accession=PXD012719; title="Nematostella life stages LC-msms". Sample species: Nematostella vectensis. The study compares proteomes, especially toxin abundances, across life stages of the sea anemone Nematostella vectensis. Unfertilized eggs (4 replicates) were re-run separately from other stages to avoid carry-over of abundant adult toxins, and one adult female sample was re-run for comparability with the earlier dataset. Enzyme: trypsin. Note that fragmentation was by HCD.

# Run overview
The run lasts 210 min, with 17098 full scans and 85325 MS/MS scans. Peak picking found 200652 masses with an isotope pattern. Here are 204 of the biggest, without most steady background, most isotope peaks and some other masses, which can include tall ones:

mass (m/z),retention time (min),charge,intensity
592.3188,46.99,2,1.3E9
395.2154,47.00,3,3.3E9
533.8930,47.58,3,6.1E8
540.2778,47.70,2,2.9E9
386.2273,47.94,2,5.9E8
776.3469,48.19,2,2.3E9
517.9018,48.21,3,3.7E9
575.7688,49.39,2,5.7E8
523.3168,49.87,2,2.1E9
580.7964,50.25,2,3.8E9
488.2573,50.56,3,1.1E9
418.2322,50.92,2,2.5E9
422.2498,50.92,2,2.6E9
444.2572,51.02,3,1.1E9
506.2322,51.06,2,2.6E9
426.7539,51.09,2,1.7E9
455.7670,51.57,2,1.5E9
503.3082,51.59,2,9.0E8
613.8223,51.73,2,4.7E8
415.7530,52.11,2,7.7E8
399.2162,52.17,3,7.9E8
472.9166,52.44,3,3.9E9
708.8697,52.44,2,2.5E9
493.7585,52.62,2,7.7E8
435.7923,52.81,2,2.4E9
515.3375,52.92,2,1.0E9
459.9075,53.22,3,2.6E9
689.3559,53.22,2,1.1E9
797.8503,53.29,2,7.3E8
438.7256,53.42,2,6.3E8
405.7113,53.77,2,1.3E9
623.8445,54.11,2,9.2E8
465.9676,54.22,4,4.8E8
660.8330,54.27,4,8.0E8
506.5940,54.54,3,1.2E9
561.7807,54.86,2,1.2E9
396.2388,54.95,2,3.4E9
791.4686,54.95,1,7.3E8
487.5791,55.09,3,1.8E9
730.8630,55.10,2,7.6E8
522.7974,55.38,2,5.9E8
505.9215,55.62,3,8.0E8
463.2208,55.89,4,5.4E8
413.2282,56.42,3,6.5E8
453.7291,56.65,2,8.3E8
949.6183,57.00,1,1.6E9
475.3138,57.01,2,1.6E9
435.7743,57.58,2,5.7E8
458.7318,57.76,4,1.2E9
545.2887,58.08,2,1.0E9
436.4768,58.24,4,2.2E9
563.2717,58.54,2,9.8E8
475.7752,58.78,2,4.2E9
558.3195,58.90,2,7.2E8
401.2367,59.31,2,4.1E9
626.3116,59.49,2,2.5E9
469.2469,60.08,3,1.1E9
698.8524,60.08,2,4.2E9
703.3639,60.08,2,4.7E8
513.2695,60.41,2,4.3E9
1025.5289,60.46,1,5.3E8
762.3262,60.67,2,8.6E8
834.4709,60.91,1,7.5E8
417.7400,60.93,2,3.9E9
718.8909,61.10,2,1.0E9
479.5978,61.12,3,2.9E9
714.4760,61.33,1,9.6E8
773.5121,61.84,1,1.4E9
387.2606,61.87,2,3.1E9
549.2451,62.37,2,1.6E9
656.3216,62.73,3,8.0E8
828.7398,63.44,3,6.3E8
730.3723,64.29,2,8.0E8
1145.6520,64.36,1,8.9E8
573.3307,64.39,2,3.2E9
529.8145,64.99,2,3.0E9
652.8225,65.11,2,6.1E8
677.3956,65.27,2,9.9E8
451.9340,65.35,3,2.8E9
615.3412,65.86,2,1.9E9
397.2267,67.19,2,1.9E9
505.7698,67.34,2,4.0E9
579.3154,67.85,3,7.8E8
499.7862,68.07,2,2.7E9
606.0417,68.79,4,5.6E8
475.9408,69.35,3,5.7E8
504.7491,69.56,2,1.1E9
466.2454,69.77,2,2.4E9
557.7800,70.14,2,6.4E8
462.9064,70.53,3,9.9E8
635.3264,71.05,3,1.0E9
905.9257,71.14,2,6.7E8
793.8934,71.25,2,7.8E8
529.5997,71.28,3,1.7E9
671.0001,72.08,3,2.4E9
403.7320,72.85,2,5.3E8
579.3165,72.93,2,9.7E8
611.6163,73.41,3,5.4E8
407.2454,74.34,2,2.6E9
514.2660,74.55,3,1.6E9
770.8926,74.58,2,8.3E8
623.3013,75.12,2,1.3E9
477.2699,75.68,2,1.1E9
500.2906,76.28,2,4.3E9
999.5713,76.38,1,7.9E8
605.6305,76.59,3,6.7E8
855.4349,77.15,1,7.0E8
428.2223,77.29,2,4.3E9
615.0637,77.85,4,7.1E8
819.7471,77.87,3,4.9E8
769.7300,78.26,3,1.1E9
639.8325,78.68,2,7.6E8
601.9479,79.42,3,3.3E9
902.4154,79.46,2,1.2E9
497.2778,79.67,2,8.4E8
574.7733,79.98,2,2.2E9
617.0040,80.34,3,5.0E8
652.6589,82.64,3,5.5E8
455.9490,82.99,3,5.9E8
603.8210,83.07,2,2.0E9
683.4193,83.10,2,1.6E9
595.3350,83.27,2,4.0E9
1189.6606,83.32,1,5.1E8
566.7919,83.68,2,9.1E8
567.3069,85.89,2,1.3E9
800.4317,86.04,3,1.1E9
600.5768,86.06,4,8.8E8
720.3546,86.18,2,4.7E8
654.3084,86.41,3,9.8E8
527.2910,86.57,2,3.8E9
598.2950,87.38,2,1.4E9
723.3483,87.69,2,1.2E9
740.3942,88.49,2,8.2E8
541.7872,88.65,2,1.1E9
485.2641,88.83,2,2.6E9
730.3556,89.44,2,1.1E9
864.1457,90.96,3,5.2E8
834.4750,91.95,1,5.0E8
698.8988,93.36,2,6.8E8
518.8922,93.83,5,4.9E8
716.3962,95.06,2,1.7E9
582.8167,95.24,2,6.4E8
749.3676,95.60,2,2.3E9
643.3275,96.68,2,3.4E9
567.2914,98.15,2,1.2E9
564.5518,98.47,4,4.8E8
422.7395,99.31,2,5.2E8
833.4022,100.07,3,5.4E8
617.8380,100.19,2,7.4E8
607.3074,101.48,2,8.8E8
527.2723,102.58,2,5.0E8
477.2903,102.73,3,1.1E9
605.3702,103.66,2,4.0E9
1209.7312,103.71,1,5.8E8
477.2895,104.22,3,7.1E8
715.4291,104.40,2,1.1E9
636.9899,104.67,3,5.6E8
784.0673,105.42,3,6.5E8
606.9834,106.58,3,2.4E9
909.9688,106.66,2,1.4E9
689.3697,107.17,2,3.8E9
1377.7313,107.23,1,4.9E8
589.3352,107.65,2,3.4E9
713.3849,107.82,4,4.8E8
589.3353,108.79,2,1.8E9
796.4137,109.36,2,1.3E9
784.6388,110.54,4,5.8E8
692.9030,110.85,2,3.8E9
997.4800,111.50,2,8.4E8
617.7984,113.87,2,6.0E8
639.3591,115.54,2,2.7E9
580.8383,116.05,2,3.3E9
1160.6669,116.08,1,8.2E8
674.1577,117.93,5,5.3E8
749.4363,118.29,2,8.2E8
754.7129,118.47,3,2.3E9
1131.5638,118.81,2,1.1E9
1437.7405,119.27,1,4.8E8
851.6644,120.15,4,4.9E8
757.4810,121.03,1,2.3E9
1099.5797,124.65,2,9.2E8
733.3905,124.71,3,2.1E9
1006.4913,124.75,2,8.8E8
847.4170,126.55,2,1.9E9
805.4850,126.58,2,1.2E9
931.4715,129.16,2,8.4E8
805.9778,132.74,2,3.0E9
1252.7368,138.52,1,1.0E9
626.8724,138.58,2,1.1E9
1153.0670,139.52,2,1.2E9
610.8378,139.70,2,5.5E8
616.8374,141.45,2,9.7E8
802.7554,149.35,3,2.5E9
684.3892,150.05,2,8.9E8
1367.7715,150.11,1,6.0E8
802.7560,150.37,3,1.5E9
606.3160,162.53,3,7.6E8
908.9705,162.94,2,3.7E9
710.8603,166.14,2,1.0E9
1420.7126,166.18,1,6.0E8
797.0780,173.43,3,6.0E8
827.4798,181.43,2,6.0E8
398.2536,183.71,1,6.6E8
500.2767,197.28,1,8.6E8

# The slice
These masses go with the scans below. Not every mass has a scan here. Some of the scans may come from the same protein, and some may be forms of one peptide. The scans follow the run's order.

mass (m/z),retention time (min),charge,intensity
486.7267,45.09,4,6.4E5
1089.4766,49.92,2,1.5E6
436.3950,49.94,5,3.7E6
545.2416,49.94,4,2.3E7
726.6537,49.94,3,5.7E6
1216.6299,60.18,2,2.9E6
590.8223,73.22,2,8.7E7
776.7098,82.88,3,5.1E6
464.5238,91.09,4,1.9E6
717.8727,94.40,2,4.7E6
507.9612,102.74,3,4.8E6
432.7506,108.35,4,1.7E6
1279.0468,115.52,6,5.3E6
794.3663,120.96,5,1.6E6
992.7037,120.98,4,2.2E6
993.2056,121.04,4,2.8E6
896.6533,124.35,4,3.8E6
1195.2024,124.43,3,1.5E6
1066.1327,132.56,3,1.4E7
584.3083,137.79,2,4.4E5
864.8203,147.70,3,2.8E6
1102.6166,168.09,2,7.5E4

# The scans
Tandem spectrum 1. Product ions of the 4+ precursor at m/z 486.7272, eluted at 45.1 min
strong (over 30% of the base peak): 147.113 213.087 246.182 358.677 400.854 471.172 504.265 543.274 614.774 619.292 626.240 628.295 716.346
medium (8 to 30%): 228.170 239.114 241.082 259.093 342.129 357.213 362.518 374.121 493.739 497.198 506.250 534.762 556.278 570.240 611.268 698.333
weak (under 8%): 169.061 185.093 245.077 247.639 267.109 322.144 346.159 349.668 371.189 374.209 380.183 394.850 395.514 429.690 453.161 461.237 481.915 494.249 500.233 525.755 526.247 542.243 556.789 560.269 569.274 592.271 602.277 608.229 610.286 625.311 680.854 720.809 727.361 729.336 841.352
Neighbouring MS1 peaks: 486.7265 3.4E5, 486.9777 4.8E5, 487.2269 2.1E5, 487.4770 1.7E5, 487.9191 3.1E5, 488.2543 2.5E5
Suggested sequence: VKEHMKEEGC(cam)PDEEVK, 99%
Source protein: TCTP domain-containing protein (NEMVEDRAFT_v1g132059, A7SUA9)
Fragment annotation: 147.113 = y1 | 246.182 = y2 | 504.265 = y4 | 619.292 = y5 | 716.346 = y6 | 358.677 = y6++ | 228.170 = b2 | 357.213 = b3 | 247.639 = b4++ | 625.311 = b5 | 506.250 = b8++ | 534.762 = b9++ | 614.774 = b10++ | 720.809 = b12++ | 698.333 = y6-H2O | 349.668 = y6-H2O++ | 429.690 = y7-H2O++ | 525.755 = b9-H2O++ | 526.247 = b9-NH3++ | 841.352 = b14-NH3++ | 185.093 = internal-PD-CO | 213.087 = internal-PD | 239.114 = internal-EH-CO | 241.082 = internal-EE-H2O | 245.077 = internal-DE | 259.093 = internal-EE | 267.109 = internal-EH | 342.129 = internal-PDE | 374.121 = internal-DEE | 471.172 = internal-PDEE | 570.240 = internal-PDEEV

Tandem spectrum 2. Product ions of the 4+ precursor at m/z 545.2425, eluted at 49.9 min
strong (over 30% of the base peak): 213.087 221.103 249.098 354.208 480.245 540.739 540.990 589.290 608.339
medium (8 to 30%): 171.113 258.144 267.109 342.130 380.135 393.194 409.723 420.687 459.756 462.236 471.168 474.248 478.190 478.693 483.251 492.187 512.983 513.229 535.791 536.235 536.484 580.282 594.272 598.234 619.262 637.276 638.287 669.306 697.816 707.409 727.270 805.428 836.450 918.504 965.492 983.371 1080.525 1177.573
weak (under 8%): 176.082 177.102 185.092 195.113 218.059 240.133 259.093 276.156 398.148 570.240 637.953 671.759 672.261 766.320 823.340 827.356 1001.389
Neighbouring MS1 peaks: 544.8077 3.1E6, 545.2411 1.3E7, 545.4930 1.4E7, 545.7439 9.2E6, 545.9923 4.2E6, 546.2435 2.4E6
Suggested sequence: EHMKEEGC(cam)PDEEVKGFEK, 99%
Source protein: TCTP domain-containing protein (NEMVEDRAFT_v1g132059, A7SUA9)
Fragment annotation: 276.156 = y2 | 480.245 = y4 | 608.339 = y5 | 707.409 = y6 | 354.208 = y6++ | 836.450 = y7 | 965.492 = y8 | 483.251 = y8++ | 1080.525 = y9 | 1177.573 = y10 | 589.290 = y10++ | 393.194 = y10+++ | 669.306 = y11++ | 697.816 = y12++ | 594.272 = y15+++ | 637.953 = y16+++ | 512.983 = y17++++ | 267.109 = b2 | 398.148 = b3 | 1001.389 = b8 | 671.759 = b11++ | 258.144 = y2-H2O | 462.236 = y4-H2O | 409.723 = y7-H2O++ | 474.248 = y8-H2O++ | 580.282 = y10-H2O++ | 249.098 = b2-H2O | 380.135 = b3-H2O | 637.276 = b5-H2O | 766.320 = b6-H2O | 823.340 = b7-H2O | 983.371 = b8-H2O | 492.187 = b8-H2O++ | 598.234 = b10-H2O++ | 727.270 = b12-H2O++ | 540.739 = precursor-H2O++++ | 540.990 = precursor-NH3++++ | 185.092 = internal-PD-CO | 213.087 = internal-PD | 218.059 = internal-GC(cam) | 259.093 = internal-EE | 342.130 = internal-PDE | 570.240 = internal-PDEEV | 513.229 = y17++++ 13C | 638.287 = y16+++ 13C | 672.261 = b11++ 13C

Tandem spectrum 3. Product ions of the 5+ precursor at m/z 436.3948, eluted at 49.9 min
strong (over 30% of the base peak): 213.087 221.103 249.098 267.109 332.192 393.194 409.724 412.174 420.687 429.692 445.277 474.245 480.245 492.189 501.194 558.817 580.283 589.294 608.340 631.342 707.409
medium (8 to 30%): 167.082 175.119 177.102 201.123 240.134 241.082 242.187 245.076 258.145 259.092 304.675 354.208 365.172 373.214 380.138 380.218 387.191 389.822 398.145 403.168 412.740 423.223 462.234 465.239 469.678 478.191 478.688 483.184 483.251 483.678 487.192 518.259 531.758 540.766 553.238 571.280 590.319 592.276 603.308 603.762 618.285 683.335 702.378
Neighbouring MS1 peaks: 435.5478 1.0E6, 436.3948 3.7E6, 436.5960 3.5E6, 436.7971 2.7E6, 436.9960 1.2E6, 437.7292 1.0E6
Same neutral mass as scan 2, at another charge and at about the same time. The peaks in common include that scan's b3, y4, y5, y6, y6++, y8++, y10++ and y10+++.
Suggested sequence: EHMKEEGC(cam)PDEEVKGFEK, 99%
Source protein: TCTP domain-containing protein (NEMVEDRAFT_v1g132059, A7SUA9)
Fragment annotation: 423.223 = y3 | 480.245 = y4 | 608.340 = y5 | 304.675 = y5++ | 707.409 = y6 | 354.208 = y6++ | 483.251 = y8++ | 540.766 = y9++ | 589.294 = y10++ | 393.194 = y10+++ | 267.109 = b2 | 398.145 = b3 | 501.194 = b8++ | 258.145 = y2-H2O | 462.234 = y4-H2O | 409.724 = y7-H2O++ | 474.245 = y8-H2O++ | 531.758 = y9-H2O++ | 580.283 = y10-H2O++ | 249.098 = b2-H2O | 380.138 = b3-H2O | 412.174 = b7-H2O++ | 492.189 = b8-H2O++ | 213.087 = internal-PD | 241.082 = internal-EE-H2O | 245.076 = internal-DE | 259.092 = internal-EE

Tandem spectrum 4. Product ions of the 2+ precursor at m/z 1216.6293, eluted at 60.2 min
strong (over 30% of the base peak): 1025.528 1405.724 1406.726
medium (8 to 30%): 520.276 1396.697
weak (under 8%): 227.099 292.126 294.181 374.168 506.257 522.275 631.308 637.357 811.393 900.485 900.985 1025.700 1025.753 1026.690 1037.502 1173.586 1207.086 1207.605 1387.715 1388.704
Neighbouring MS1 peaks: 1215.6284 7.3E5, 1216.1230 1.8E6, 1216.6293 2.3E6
Suggested sequence: no reliable match

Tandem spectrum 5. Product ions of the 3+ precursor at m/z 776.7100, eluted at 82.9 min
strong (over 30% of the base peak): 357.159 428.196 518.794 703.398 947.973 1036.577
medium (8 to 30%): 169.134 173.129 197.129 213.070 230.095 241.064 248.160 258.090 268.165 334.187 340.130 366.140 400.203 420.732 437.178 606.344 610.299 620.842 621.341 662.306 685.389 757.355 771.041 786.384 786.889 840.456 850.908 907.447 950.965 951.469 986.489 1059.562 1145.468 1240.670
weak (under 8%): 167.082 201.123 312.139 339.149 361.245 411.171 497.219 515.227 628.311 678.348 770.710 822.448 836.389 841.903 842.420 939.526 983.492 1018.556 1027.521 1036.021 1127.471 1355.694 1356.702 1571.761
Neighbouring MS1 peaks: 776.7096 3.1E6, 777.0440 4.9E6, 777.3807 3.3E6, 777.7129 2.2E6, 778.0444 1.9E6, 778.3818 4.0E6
Suggested sequence: C(cam)PVASLESEDGFPVHPSGTLTK, 99%
Source protein: Arrestin C-terminal-like domain-containing protein (NEMVEDRAFT_v1g97737, A7RYJ9)
Fragment annotation: 248.160 = y2 | 361.245 = y3 | 606.344 = y6 | 703.398 = y7 | 840.456 = y8 | 420.732 = y8++ | 939.526 = y9 | 1036.577 = y10 | 518.794 = y10++ | 1240.670 = y12 | 620.842 = y12++ | 1355.694 = y13 | 678.348 = y13++ | 1571.761 = y15 | 786.384 = y15++ | 850.908 = y16++ | 907.447 = y17++ | 950.965 = y18++ | 986.489 = y19++ | 1036.021 = y20++ | 258.090 = b2 | 357.159 = b3 | 428.196 = b4 | 515.227 = b5 | 628.311 = b6 | 757.355 = b7 | 1145.468 = b11 | 685.389 = y7-H2O | 822.448 = y8-H2O | 841.903 = y16-H2O++ | 339.149 = b3-H2O | 497.219 = b5-H2O | 610.299 = b6-H2O | 1127.471 = b11-H2O | 230.095 = a2 | 400.203 = a4 | 770.710 = precursor-H2O+++ | 771.041 = precursor-NH3+++ | 169.134 = internal-PV-CO | 173.129 = internal-SL-CO | 197.129 = internal-PV | 201.123 = internal-SL | 268.165 = internal-PVA | 334.187 = internal-PVH | 621.341 = y12++ 13C | 786.889 = y15++ 13C | 951.469 = y18++ 13C | 1356.702 = y13 13C

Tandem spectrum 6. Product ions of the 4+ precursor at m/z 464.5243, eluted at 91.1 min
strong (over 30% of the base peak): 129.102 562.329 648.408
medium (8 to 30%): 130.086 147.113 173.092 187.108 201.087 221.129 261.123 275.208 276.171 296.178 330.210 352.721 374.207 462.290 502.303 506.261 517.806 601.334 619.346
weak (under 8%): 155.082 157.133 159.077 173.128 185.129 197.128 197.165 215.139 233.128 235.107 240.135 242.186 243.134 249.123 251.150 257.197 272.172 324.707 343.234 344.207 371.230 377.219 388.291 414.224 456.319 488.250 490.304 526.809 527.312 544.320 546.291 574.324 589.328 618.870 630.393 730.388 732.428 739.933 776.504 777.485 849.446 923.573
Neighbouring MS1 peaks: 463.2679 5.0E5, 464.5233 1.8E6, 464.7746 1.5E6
Suggested sequence: TFKELLAEFKPYIKK, 99%
Source protein: TCTP domain-containing protein (NEMVEDRAFT_v1g132059, A7SUA9)
Fragment annotation: 147.113 = y1 | 275.208 = y2 | 388.291 = y3 | 648.408 = y5 | 324.707 = y5++ | 776.504 = y6 | 923.573 = y7 | 462.290 = y7++ | 526.809 = y8++ | 562.329 = y9++ | 618.870 = y10++ | 739.933 = y12++ | 249.123 = b2 | 377.219 = b3 | 506.261 = b4 | 619.346 = b5 | 732.428 = b6 | 129.102 = y1-H2O | 130.086 = y1-NH3 | 257.197 = y2-H2O | 517.806 = y8-H2O++ | 488.250 = b4-H2O | 601.334 = b5-H2O | 221.129 = a2 | 157.133 = internal-LA-CO | 173.092 = internal-AE-CO | 185.129 = internal-LA | 201.087 = internal-AE | 215.139 = internal-EL-CO | 233.128 = internal-PY-CO | 242.186 = internal-IK | 243.134 = internal-EL | 261.123 = internal-PY | 276.171 = internal-FK | 371.230 = internal-KEL | 374.207 = internal-PYI | 502.303 = internal-KPYI | 527.312 = y8++ 13C

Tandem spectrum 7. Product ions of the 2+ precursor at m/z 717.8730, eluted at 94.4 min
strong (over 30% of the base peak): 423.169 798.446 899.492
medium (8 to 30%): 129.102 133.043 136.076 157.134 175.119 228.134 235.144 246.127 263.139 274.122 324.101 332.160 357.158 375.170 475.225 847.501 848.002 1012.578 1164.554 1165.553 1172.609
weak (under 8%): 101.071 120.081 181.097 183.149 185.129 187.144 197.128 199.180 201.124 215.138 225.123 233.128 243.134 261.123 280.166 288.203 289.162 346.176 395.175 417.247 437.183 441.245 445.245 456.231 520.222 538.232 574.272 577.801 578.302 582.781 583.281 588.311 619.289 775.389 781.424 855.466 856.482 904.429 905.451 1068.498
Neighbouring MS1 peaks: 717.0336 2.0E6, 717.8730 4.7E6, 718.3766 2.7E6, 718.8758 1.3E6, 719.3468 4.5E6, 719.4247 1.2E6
Suggested sequence: VYC(cam)LTPLLGENR, 99%
Source protein: Arrestin C-terminal-like domain-containing protein (NEMVEDRAFT_v1g97737, A7RYJ9)
Fragment annotation: 175.119 = y1 | 289.162 = y2 | 475.225 = y4 | 588.311 = y5 | 798.446 = y7 | 899.492 = y8 | 1012.578 = y9 | 1172.609 = y10 | 263.139 = b2 | 423.169 = b3 | 781.424 = y7-NH3 | 441.245 = y8-H2O++ | 577.801 = y10-H2O++ | 619.289 = b5-H2O | 235.144 = a2 | 395.175 = a3 | 187.144 = internal-LT-CO | 197.128 = internal-LT-H2O | 215.138 = internal-LT | 246.127 = internal-C(cam)L-CO | 274.122 = internal-C(cam)L | 324.101 = internal-YC(cam) | 357.158 = internal-C(cam)LT-H2O | 375.170 = internal-C(cam)LT | 437.183 = internal-YC(cam)L | 538.232 = internal-YC(cam)LT | 133.043 = imm. C(cam) | 136.076 = imm. Y | 578.302 = y10-H2O++ 13C

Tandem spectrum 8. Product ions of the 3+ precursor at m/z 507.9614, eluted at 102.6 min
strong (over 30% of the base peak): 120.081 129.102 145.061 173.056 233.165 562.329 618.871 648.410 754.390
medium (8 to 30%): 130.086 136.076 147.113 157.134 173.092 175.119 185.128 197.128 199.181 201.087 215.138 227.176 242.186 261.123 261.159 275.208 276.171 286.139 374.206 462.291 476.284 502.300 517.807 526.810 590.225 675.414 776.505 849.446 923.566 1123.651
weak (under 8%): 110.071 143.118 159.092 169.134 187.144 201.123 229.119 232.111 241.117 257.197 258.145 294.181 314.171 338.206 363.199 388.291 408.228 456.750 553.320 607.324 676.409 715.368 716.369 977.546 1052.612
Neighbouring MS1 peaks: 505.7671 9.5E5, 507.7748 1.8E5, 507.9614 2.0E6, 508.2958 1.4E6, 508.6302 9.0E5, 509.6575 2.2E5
Compared with scan 6, this peptide measures about 333.21 Da lighter. Recurring here: that scan's y3, y5, y6, y7, y7++, y8++, y9++ and y10++. Moved by the same mass: scan 6's b4 to 173.056 (b1 here), b5 to 286.139 (b2 here).
Suggested sequence: (carb)-ELLAEFKPYIKK, 90%
Source protein: TCTP domain-containing protein (NEMVEDRAFT_v1g132059, A7SUA9)
Fragment annotation: 147.113 = y1 | 275.208 = y2 | 388.291 = y3 | 648.410 = y5 | 776.505 = y6 | 923.566 = y7 | 462.291 = y7++ | 1052.612 = y8 | 526.810 = y8++ | 1123.651 = y9 | 562.329 = y9++ | 618.871 = y10++ | 675.414 = y11++ | 173.056 = b1 | 286.139 = b2 | 129.102 = y1-H2O | 130.086 = y1-NH3 | 257.197 = y2-H2O | 517.807 = y8-H2O++ | 553.320 = y9-H2O++ | 145.061 = a1 | 258.145 = a2 | 157.134 = internal-LA-CO | 173.092 = internal-AE-CO | 185.128 = internal-LA | 199.181 = internal-LL-CO | 201.087 = internal-AE | 227.176 = internal-LL | 242.186 = internal-IK | 261.123 = internal-PY | 276.171 = internal-FK | 314.171 = internal-LAE | 374.206 = internal-PYI | 502.300 = internal-KPYI | 120.081 = imm. F | 136.076 = imm. Y

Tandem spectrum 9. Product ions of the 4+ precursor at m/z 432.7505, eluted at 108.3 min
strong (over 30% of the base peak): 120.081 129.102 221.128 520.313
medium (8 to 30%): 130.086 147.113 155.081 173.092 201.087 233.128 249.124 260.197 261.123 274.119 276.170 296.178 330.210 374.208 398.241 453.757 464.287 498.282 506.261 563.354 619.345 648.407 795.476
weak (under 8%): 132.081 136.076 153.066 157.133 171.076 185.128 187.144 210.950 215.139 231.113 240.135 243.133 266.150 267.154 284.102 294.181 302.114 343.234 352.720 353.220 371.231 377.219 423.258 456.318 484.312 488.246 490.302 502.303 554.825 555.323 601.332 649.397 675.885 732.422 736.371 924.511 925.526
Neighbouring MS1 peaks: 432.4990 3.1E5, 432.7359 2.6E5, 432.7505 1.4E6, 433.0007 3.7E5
Suggested sequence: TFKELLAEFKPYIK isolated at M+1, 99%
Source protein: TCTP domain-containing protein (NEMVEDRAFT_v1g132059, A7SUA9)
Fragment annotation: 147.113 = y1 | 260.197 = y2 | 423.258 = y3 | 520.313 = y4 | 648.407 = y5 | 795.476 = y6 | 398.241 = y6++ | 924.511 = y7 | 498.282 = y8++ | 554.825 = y9++ | 675.885 = y11++ | 249.124 = b2 | 377.219 = b3 | 506.261 = b4 | 619.345 = b5 | 732.422 = b6 | 129.102 = y1-H2O | 130.086 = y1-NH3 | 502.303 = y4-H2O | 453.757 = y7-H2O++ | 231.113 = b2-H2O | 488.246 = b4-H2O | 601.332 = b5-H2O | 221.128 = a2 | 157.133 = internal-LA-CO | 173.092 = internal-AE-CO | 185.128 = internal-LA | 201.087 = internal-AE | 215.139 = internal-EL-CO | 233.128 = internal-PY-CO | 243.133 = internal-EL | 261.123 = internal-PY | 276.170 = internal-FK | 353.220 = internal-KEL-H2O | 371.231 = internal-KEL | 374.208 = internal-PYI | 484.312 = internal-KELL | 120.081 = imm. F | 136.076 = imm. Y | 555.323 = y9++ 13C

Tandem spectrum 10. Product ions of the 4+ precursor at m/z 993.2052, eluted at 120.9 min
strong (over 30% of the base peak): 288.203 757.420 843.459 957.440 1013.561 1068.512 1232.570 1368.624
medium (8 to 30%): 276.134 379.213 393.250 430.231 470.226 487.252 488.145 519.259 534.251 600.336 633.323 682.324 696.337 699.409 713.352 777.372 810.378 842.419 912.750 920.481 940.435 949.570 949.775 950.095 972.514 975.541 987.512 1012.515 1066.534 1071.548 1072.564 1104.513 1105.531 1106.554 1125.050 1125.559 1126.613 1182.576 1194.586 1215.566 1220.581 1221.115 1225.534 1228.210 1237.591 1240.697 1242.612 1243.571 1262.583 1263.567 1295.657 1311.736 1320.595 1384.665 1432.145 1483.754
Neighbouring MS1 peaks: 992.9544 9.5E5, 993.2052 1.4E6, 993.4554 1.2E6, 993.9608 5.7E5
Suggested sequence: NFKEYQFFQPDC(cam)DLGGGAHC(cam)IVFMWYPEKDLR isolated at M+2, 98%
Source protein: TCTP domain-containing protein (NEMVEDRAFT_v1g132059, A7SUA9)
Fragment annotation: 288.203 = y2 | 757.420 = y6 | 379.213 = y6++ | 920.481 = y7 | 1106.554 = y8 | 1237.591 = y9 | 1384.665 = y10 | 1483.754 = y11 | 1068.512 = y18++ | 1125.050 = y19++ | 1182.576 = y20++ | 1262.583 = y21++ | 1368.624 = y23++ | 912.750 = y23+++ | 519.259 = b4 | 682.324 = b5 | 810.378 = b6 | 957.440 = b7 | 1104.513 = b8 | 1232.570 = b9 | 1220.581 = y9-NH3 | 470.226 = b7-H2O++ | 276.134 = internal-QF | 488.145 = internal-PDC(cam)D | 1125.559 = y19++ 13C

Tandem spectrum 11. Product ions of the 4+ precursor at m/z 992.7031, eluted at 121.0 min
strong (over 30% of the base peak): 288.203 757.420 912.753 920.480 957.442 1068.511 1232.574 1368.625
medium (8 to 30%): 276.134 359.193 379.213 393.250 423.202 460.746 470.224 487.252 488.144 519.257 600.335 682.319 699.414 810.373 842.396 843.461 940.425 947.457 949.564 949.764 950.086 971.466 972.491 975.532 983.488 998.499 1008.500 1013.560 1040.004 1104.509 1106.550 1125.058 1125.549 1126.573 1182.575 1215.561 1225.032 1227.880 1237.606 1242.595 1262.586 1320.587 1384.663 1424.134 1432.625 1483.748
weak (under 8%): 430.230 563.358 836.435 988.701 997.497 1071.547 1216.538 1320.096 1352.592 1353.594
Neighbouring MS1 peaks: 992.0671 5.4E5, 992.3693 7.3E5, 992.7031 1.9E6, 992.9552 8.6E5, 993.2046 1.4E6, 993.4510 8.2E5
Suggested sequence: NFKEYQFFQPDC(cam)DLGGGAHC(cam)IVFMWYPEKDLR, 99%
Source protein: TCTP domain-containing protein (NEMVEDRAFT_v1g132059, A7SUA9)
Fragment annotation: 288.203 = y2 | 757.420 = y6 | 379.213 = y6++ | 920.480 = y7 | 460.746 = y7++ | 1106.550 = y8 | 1237.606 = y9 | 1384.663 = y10 | 1483.748 = y11 | 947.457 = y14++ | 1040.004 = y17++ | 1068.511 = y18++ | 1125.058 = y19++ | 1182.575 = y20++ | 1262.586 = y21++ | 1320.096 = y22++ | 1368.625 = y23++ | 912.753 = y23+++ | 1432.625 = y24++ | 519.257 = b4 | 682.319 = b5 | 810.373 = b6 | 957.442 = b7 | 1104.509 = b8 | 1232.574 = b9 | 1424.134 = y24-NH3++ | 940.425 = b7-NH3 | 470.224 = b7-H2O++ | 1215.561 = b9-NH3 | 276.134 = internal-QF | 423.202 = internal-QFF | 488.144 = internal-PDC(cam)D | 1320.587 = y22++ 13C

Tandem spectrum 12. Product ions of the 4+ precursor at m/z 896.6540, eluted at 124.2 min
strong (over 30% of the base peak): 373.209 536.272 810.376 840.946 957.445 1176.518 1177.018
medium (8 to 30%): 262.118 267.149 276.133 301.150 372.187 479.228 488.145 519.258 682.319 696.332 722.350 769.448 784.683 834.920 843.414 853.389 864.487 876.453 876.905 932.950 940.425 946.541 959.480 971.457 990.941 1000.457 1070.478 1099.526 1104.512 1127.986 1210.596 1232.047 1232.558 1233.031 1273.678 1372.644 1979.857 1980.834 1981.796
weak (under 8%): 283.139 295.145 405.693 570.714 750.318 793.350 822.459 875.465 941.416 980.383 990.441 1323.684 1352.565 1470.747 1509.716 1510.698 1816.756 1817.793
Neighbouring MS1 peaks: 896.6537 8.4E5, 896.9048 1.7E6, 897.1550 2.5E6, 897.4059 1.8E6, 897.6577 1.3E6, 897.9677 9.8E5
Against scan 11, this peptide measures about 384.20 Da lighter. The peaks in common include scan 11's b4, b5, b6, b7, b8 and b9. Moved by the same mass, divided by the ion's charge: scan 11's y7 to 536.272 (y4 here), y8 to 722.350 (y5 here), y10 to 1000.457 (y7 here), y11 to 1099.526 (y8 here), y19++ to 932.950 (y16++ here).
Suggested sequence: NFKEYQFFQPDC(cam)DLGGGAHC(cam)IVFMWYPEK, 99%
Source protein: TCTP domain-containing protein (NEMVEDRAFT_v1g132059, A7SUA9)
Fragment annotation: 373.209 = y3 | 536.272 = y4 | 722.350 = y5 | 853.389 = y6 | 1000.457 = y7 | 1099.526 = y8 | 1372.644 = y10 | 1509.716 = y11 | 932.950 = y16++ | 1070.478 = y18++ | 1127.986 = y19++ | 1176.518 = y20++ | 784.683 = y20+++ | 262.118 = b2 | 519.258 = b4 | 682.319 = b5 | 810.376 = b6 | 405.693 = b6++ | 957.445 = b7 | 479.228 = b7++ | 1104.512 = b8 | 1232.558 = b9 | 1232.047 = y21-NH3++ | 793.350 = b6-NH3 | 940.425 = b7-NH3 | 267.149 = internal-FF-CO | 276.133 = internal-QF | 295.145 = internal-FF | 488.145 = internal-PDC(cam)D | 1177.018 = y20++ 13C

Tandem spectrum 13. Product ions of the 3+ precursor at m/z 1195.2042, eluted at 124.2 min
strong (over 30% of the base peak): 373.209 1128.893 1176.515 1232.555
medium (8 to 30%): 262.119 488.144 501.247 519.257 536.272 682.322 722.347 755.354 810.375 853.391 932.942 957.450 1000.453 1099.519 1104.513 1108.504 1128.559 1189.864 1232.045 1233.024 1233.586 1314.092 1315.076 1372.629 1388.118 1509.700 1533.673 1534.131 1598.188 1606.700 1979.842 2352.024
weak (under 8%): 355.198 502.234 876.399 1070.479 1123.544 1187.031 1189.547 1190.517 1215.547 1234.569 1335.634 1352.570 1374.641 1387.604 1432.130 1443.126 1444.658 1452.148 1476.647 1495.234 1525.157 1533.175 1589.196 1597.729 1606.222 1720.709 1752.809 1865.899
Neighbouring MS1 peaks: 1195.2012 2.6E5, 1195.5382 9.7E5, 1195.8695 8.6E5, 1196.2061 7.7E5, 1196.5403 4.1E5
The same neutral mass as scan 12, in a different charge state and at about the same time. Shared peaks include scan 12's y6, y7, y8, y10, y11, y16++, y18++ and y20++.
Suggested sequence: NFKEYQFFQPDC(cam)DLGGGAHC(cam)IVFMWYPEK, 99%
Source protein: TCTP domain-containing protein (NEMVEDRAFT_v1g132059, A7SUA9)
Fragment annotation: 373.209 = y3 | 536.272 = y4 | 722.347 = y5 | 853.391 = y6 | 1000.453 = y7 | 1099.519 = y8 | 1372.629 = y10 | 1509.700 = y11 | 755.354 = y11++ | 876.399 = y15++ | 932.942 = y16++ | 1070.479 = y18++ | 2352.024 = y20 | 1176.515 = y20++ | 1314.092 = y22++ | 1387.604 = y23++ | 1533.175 = y25++ | 262.119 = b2 | 519.257 = b4 | 682.322 = b5 | 810.375 = b6 | 957.450 = b7 | 1104.513 = b8 | 1232.555 = b9 | 1444.658 = b11 | 1606.222 = b26++ | 355.198 = y3-H2O | 1232.045 = y21-NH3++ | 1443.126 = y24-NH3++ | 1589.196 = y26-NH3++ | 501.247 = b4-H2O | 502.234 = b4-NH3 | 1215.547 = b9-NH3 | 1189.547 = precursor-NH3+++ | 488.144 = internal-PDC(cam)D | 1533.673 = y25++ 13C

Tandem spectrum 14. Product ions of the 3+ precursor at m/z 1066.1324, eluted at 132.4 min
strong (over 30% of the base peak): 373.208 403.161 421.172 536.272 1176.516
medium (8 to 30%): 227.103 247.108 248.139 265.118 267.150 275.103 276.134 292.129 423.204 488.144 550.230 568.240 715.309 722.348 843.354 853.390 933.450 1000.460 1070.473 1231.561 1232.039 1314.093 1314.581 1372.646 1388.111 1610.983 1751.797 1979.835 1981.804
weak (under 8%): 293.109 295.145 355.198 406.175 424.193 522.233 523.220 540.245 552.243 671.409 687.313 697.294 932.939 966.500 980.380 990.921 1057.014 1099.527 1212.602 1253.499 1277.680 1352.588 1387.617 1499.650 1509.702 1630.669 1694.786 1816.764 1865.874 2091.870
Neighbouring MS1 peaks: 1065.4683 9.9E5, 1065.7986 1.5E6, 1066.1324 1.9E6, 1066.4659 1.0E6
Suggested sequence: EYQFFQPDC(cam)DLGGGAHC(cam)IVFMWYPEK isolated at M+2, 95%
Source protein: TCTP domain-containing protein (NEMVEDRAFT_v1g132059, A7SUA9)
Fragment annotation: 373.208 = y3 | 536.272 = y4 | 722.348 = y5 | 853.390 = y6 | 1000.460 = y7 | 1099.527 = y8 | 1212.602 = y9 | 1372.646 = y10 | 1509.702 = y11 | 1694.786 = y14 | 1751.797 = y15 | 932.939 = y16++ | 1070.473 = y18++ | 1176.516 = y20++ | 1314.093 = y22++ | 1387.617 = y23++ | 293.109 = b2 | 421.172 = b3 | 568.240 = b4 | 715.309 = b5 | 355.198 = y3-H2O | 1232.039 = y21-NH3++ | 275.103 = b2-H2O | 403.161 = b3-H2O | 550.230 = b4-H2O | 697.294 = b5-H2O | 265.118 = a2 | 540.245 = a4 | 687.313 = a5 | 227.103 = internal-PE | 248.139 = internal-QF-CO | 267.150 = internal-FF-CO | 276.134 = internal-QF | 292.129 = internal-YQ | 295.145 = internal-FF | 423.204 = internal-QFF | 488.144 = internal-PDC(cam)D | 1388.111 = y23++ 13C

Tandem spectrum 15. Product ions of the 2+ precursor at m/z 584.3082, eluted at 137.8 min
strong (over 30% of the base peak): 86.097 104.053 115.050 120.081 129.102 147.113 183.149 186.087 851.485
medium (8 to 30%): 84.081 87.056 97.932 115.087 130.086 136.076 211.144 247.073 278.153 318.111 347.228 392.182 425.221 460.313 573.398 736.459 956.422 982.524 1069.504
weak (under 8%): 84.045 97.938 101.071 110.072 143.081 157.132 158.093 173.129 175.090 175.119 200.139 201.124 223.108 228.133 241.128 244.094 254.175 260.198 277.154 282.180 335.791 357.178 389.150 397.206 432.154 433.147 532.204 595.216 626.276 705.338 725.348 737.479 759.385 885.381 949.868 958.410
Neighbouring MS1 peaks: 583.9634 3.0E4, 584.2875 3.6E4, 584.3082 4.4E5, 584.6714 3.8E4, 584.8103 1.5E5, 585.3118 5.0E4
Suggested sequence: (carb)-AAMDYILSIK, 85%
Source protein: TCTP domain-containing protein (NEMVEDRAFT_v1g132059, A7SUA9)
Fragment annotation: 147.113 = y1 | 260.198 = y2 | 347.228 = y3 | 460.313 = y4 | 573.398 = y5 | 736.459 = y6 | 851.485 = y7 | 982.524 = y8 | 115.050 = b1 | 186.087 = b2 | 432.154 = b4 | 595.216 = b5 | 129.102 = y1-H2O | 130.086 = y1-NH3 | 87.056 = a1 | 158.093 = a2 | 173.129 = internal-LS-CO | 201.124 = internal-LS | 247.073 = internal-MD | 277.154 = internal-YI | 318.111 = internal-AMD | 392.182 = internal-DYI | 84.081 = imm. K-NH3 | 86.097 = imm. L/I | 104.053 = imm. M | 136.076 = imm. Y

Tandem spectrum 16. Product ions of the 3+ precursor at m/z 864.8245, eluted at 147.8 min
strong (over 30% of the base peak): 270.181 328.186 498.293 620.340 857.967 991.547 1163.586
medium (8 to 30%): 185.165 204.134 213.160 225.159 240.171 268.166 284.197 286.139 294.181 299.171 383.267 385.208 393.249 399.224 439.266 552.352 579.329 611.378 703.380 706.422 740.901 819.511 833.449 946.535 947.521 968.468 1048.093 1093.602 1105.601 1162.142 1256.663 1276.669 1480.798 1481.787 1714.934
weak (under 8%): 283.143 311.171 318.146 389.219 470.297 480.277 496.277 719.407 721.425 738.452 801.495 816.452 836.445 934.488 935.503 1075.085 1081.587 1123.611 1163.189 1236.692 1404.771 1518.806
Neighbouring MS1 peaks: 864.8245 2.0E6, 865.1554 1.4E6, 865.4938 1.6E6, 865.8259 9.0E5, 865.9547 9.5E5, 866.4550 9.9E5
Suggested sequence: GIVIDIPGIPVNKLPTEWAWVFK, 99%
Source protein: alpha-L-fucosidase (NEMVEDRAFT_v1g198796, A7RLD1)
Fragment annotation: 294.181 = y2 | 393.249 = y3 | 579.329 = y4 | 836.445 = y6 | 1163.586 = y9 | 1276.669 = y10 | 1404.771 = y11 | 1518.806 = y12 | 1714.934 = y14 | 857.967 = y14++ | 991.547 = y17++ | 1048.093 = y18++ | 1105.601 = y19++ | 1162.142 = y20++ | 270.181 = b3 | 383.267 = b4 | 498.293 = b5 | 611.378 = b6 | 480.277 = b5-H2O | 470.297 = a5 | 185.165 = internal-IV-CO | 213.160 = internal-IV | 268.166 = internal-IPG | 311.171 = internal-PVN | 328.186 = internal-VID | 439.266 = internal-PVNK | 552.352 = internal-PVNKL

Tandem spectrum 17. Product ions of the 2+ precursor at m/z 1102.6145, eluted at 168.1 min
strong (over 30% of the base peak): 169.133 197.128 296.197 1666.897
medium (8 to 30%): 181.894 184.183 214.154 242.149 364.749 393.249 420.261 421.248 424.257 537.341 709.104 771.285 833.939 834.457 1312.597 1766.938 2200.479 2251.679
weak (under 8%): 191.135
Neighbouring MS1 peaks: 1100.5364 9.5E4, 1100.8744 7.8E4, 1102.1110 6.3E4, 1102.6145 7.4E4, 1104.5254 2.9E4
Suggested sequence: QLPVVPLFGDMQIALASYLK isolated at M+1, 60%
Source protein: CYRIA/CYRIB Rac1 binding domain-containing protein (NEMVEDRAFT_v1g242616, A7S3J0), if the peptide is right
Fragment annotation: 1666.897 = y15 | 833.939 = y15++ | 242.149 = b2 | 537.341 = b5 | 420.261 = b4-H2O | 421.248 = b4-NH3 | 214.154 = a2 | 169.133 = internal-PV-CO | 197.128 = internal-PV | 296.197 = internal-PVV | 393.249 = internal-PVVP

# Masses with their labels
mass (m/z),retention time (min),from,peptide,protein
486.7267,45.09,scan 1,VKEHMKEEGC(cam)PDEEVK,TCTP domain-containing protein (A7SUA9)
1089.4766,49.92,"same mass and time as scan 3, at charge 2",EHMKEEGC(cam)PDEEVKGFEK,TCTP domain-containing protein (A7SUA9)
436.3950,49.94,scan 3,EHMKEEGC(cam)PDEEVKGFEK,TCTP domain-containing protein (A7SUA9)
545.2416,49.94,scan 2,EHMKEEGC(cam)PDEEVKGFEK,TCTP domain-containing protein (A7SUA9)
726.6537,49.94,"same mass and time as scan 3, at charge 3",EHMKEEGC(cam)PDEEVKGFEK,TCTP domain-containing protein (A7SUA9)
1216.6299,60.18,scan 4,unlabelled,-
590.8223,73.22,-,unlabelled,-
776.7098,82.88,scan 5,C(cam)PVASLESEDGFPVHPSGTLTK,Arrestin C-terminal-like domain-containing protein (A7RYJ9)
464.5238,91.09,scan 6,TFKELLAEFKPYIKK,TCTP domain-containing protein (A7SUA9)
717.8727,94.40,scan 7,VYC(cam)LTPLLGENR,Arrestin C-terminal-like domain-containing protein (A7RYJ9)
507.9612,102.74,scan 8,(carb)-ELLAEFKPYIKK,TCTP domain-containing protein (A7SUA9)
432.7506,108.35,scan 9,TFKELLAEFKPYIK isolated at M+1,TCTP domain-containing protein (A7SUA9)
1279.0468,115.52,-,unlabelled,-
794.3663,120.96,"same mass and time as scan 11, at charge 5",NFKEYQFFQPDC(cam)DLGGGAHC(cam)IVFMWYPEKDLR,TCTP domain-containing protein (A7SUA9)
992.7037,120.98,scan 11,NFKEYQFFQPDC(cam)DLGGGAHC(cam)IVFMWYPEKDLR,TCTP domain-containing protein (A7SUA9)
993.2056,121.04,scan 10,NFKEYQFFQPDC(cam)DLGGGAHC(cam)IVFMWYPEKDLR isolated at M+2,TCTP domain-containing protein (A7SUA9)
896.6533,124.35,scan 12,NFKEYQFFQPDC(cam)DLGGGAHC(cam)IVFMWYPEK,TCTP domain-containing protein (A7SUA9)
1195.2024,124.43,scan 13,NFKEYQFFQPDC(cam)DLGGGAHC(cam)IVFMWYPEK,TCTP domain-containing protein (A7SUA9)
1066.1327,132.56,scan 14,EYQFFQPDC(cam)DLGGGAHC(cam)IVFMWYPEK isolated at M+2,TCTP domain-containing protein (A7SUA9)
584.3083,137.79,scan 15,(carb)-AAMDYILSIK,TCTP domain-containing protein (A7SUA9)
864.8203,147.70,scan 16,GIVIDIPGIPVNKLPTEWAWVFK,alpha-L-fucosidase (A7RLD1)
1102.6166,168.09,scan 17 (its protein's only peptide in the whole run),QLPVVPLFGDMQIALASYLK isolated at M+1 (uncertain),"CYRIA/CYRIB Rac1 binding domain-containing protein (A7S3J0), if the peptide is right (rests on one peptide)"

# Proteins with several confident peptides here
- Scans 1, 2, 3, 6, 8, 9, 10, 11, 12, 13, 14 and 15: 9 peptides of TCTP domain-containing protein (NEMVEDRAFT_v1g132059, A7SUA9). These scans cover residues 45-89 and 91-122 of its 153 residues.
- Scans 5 and 7: 2 peptides of Arrestin C-terminal-like domain-containing protein (NEMVEDRAFT_v1g97737, A7RYJ9). These scans cover residues 248-281 of its 304 residues.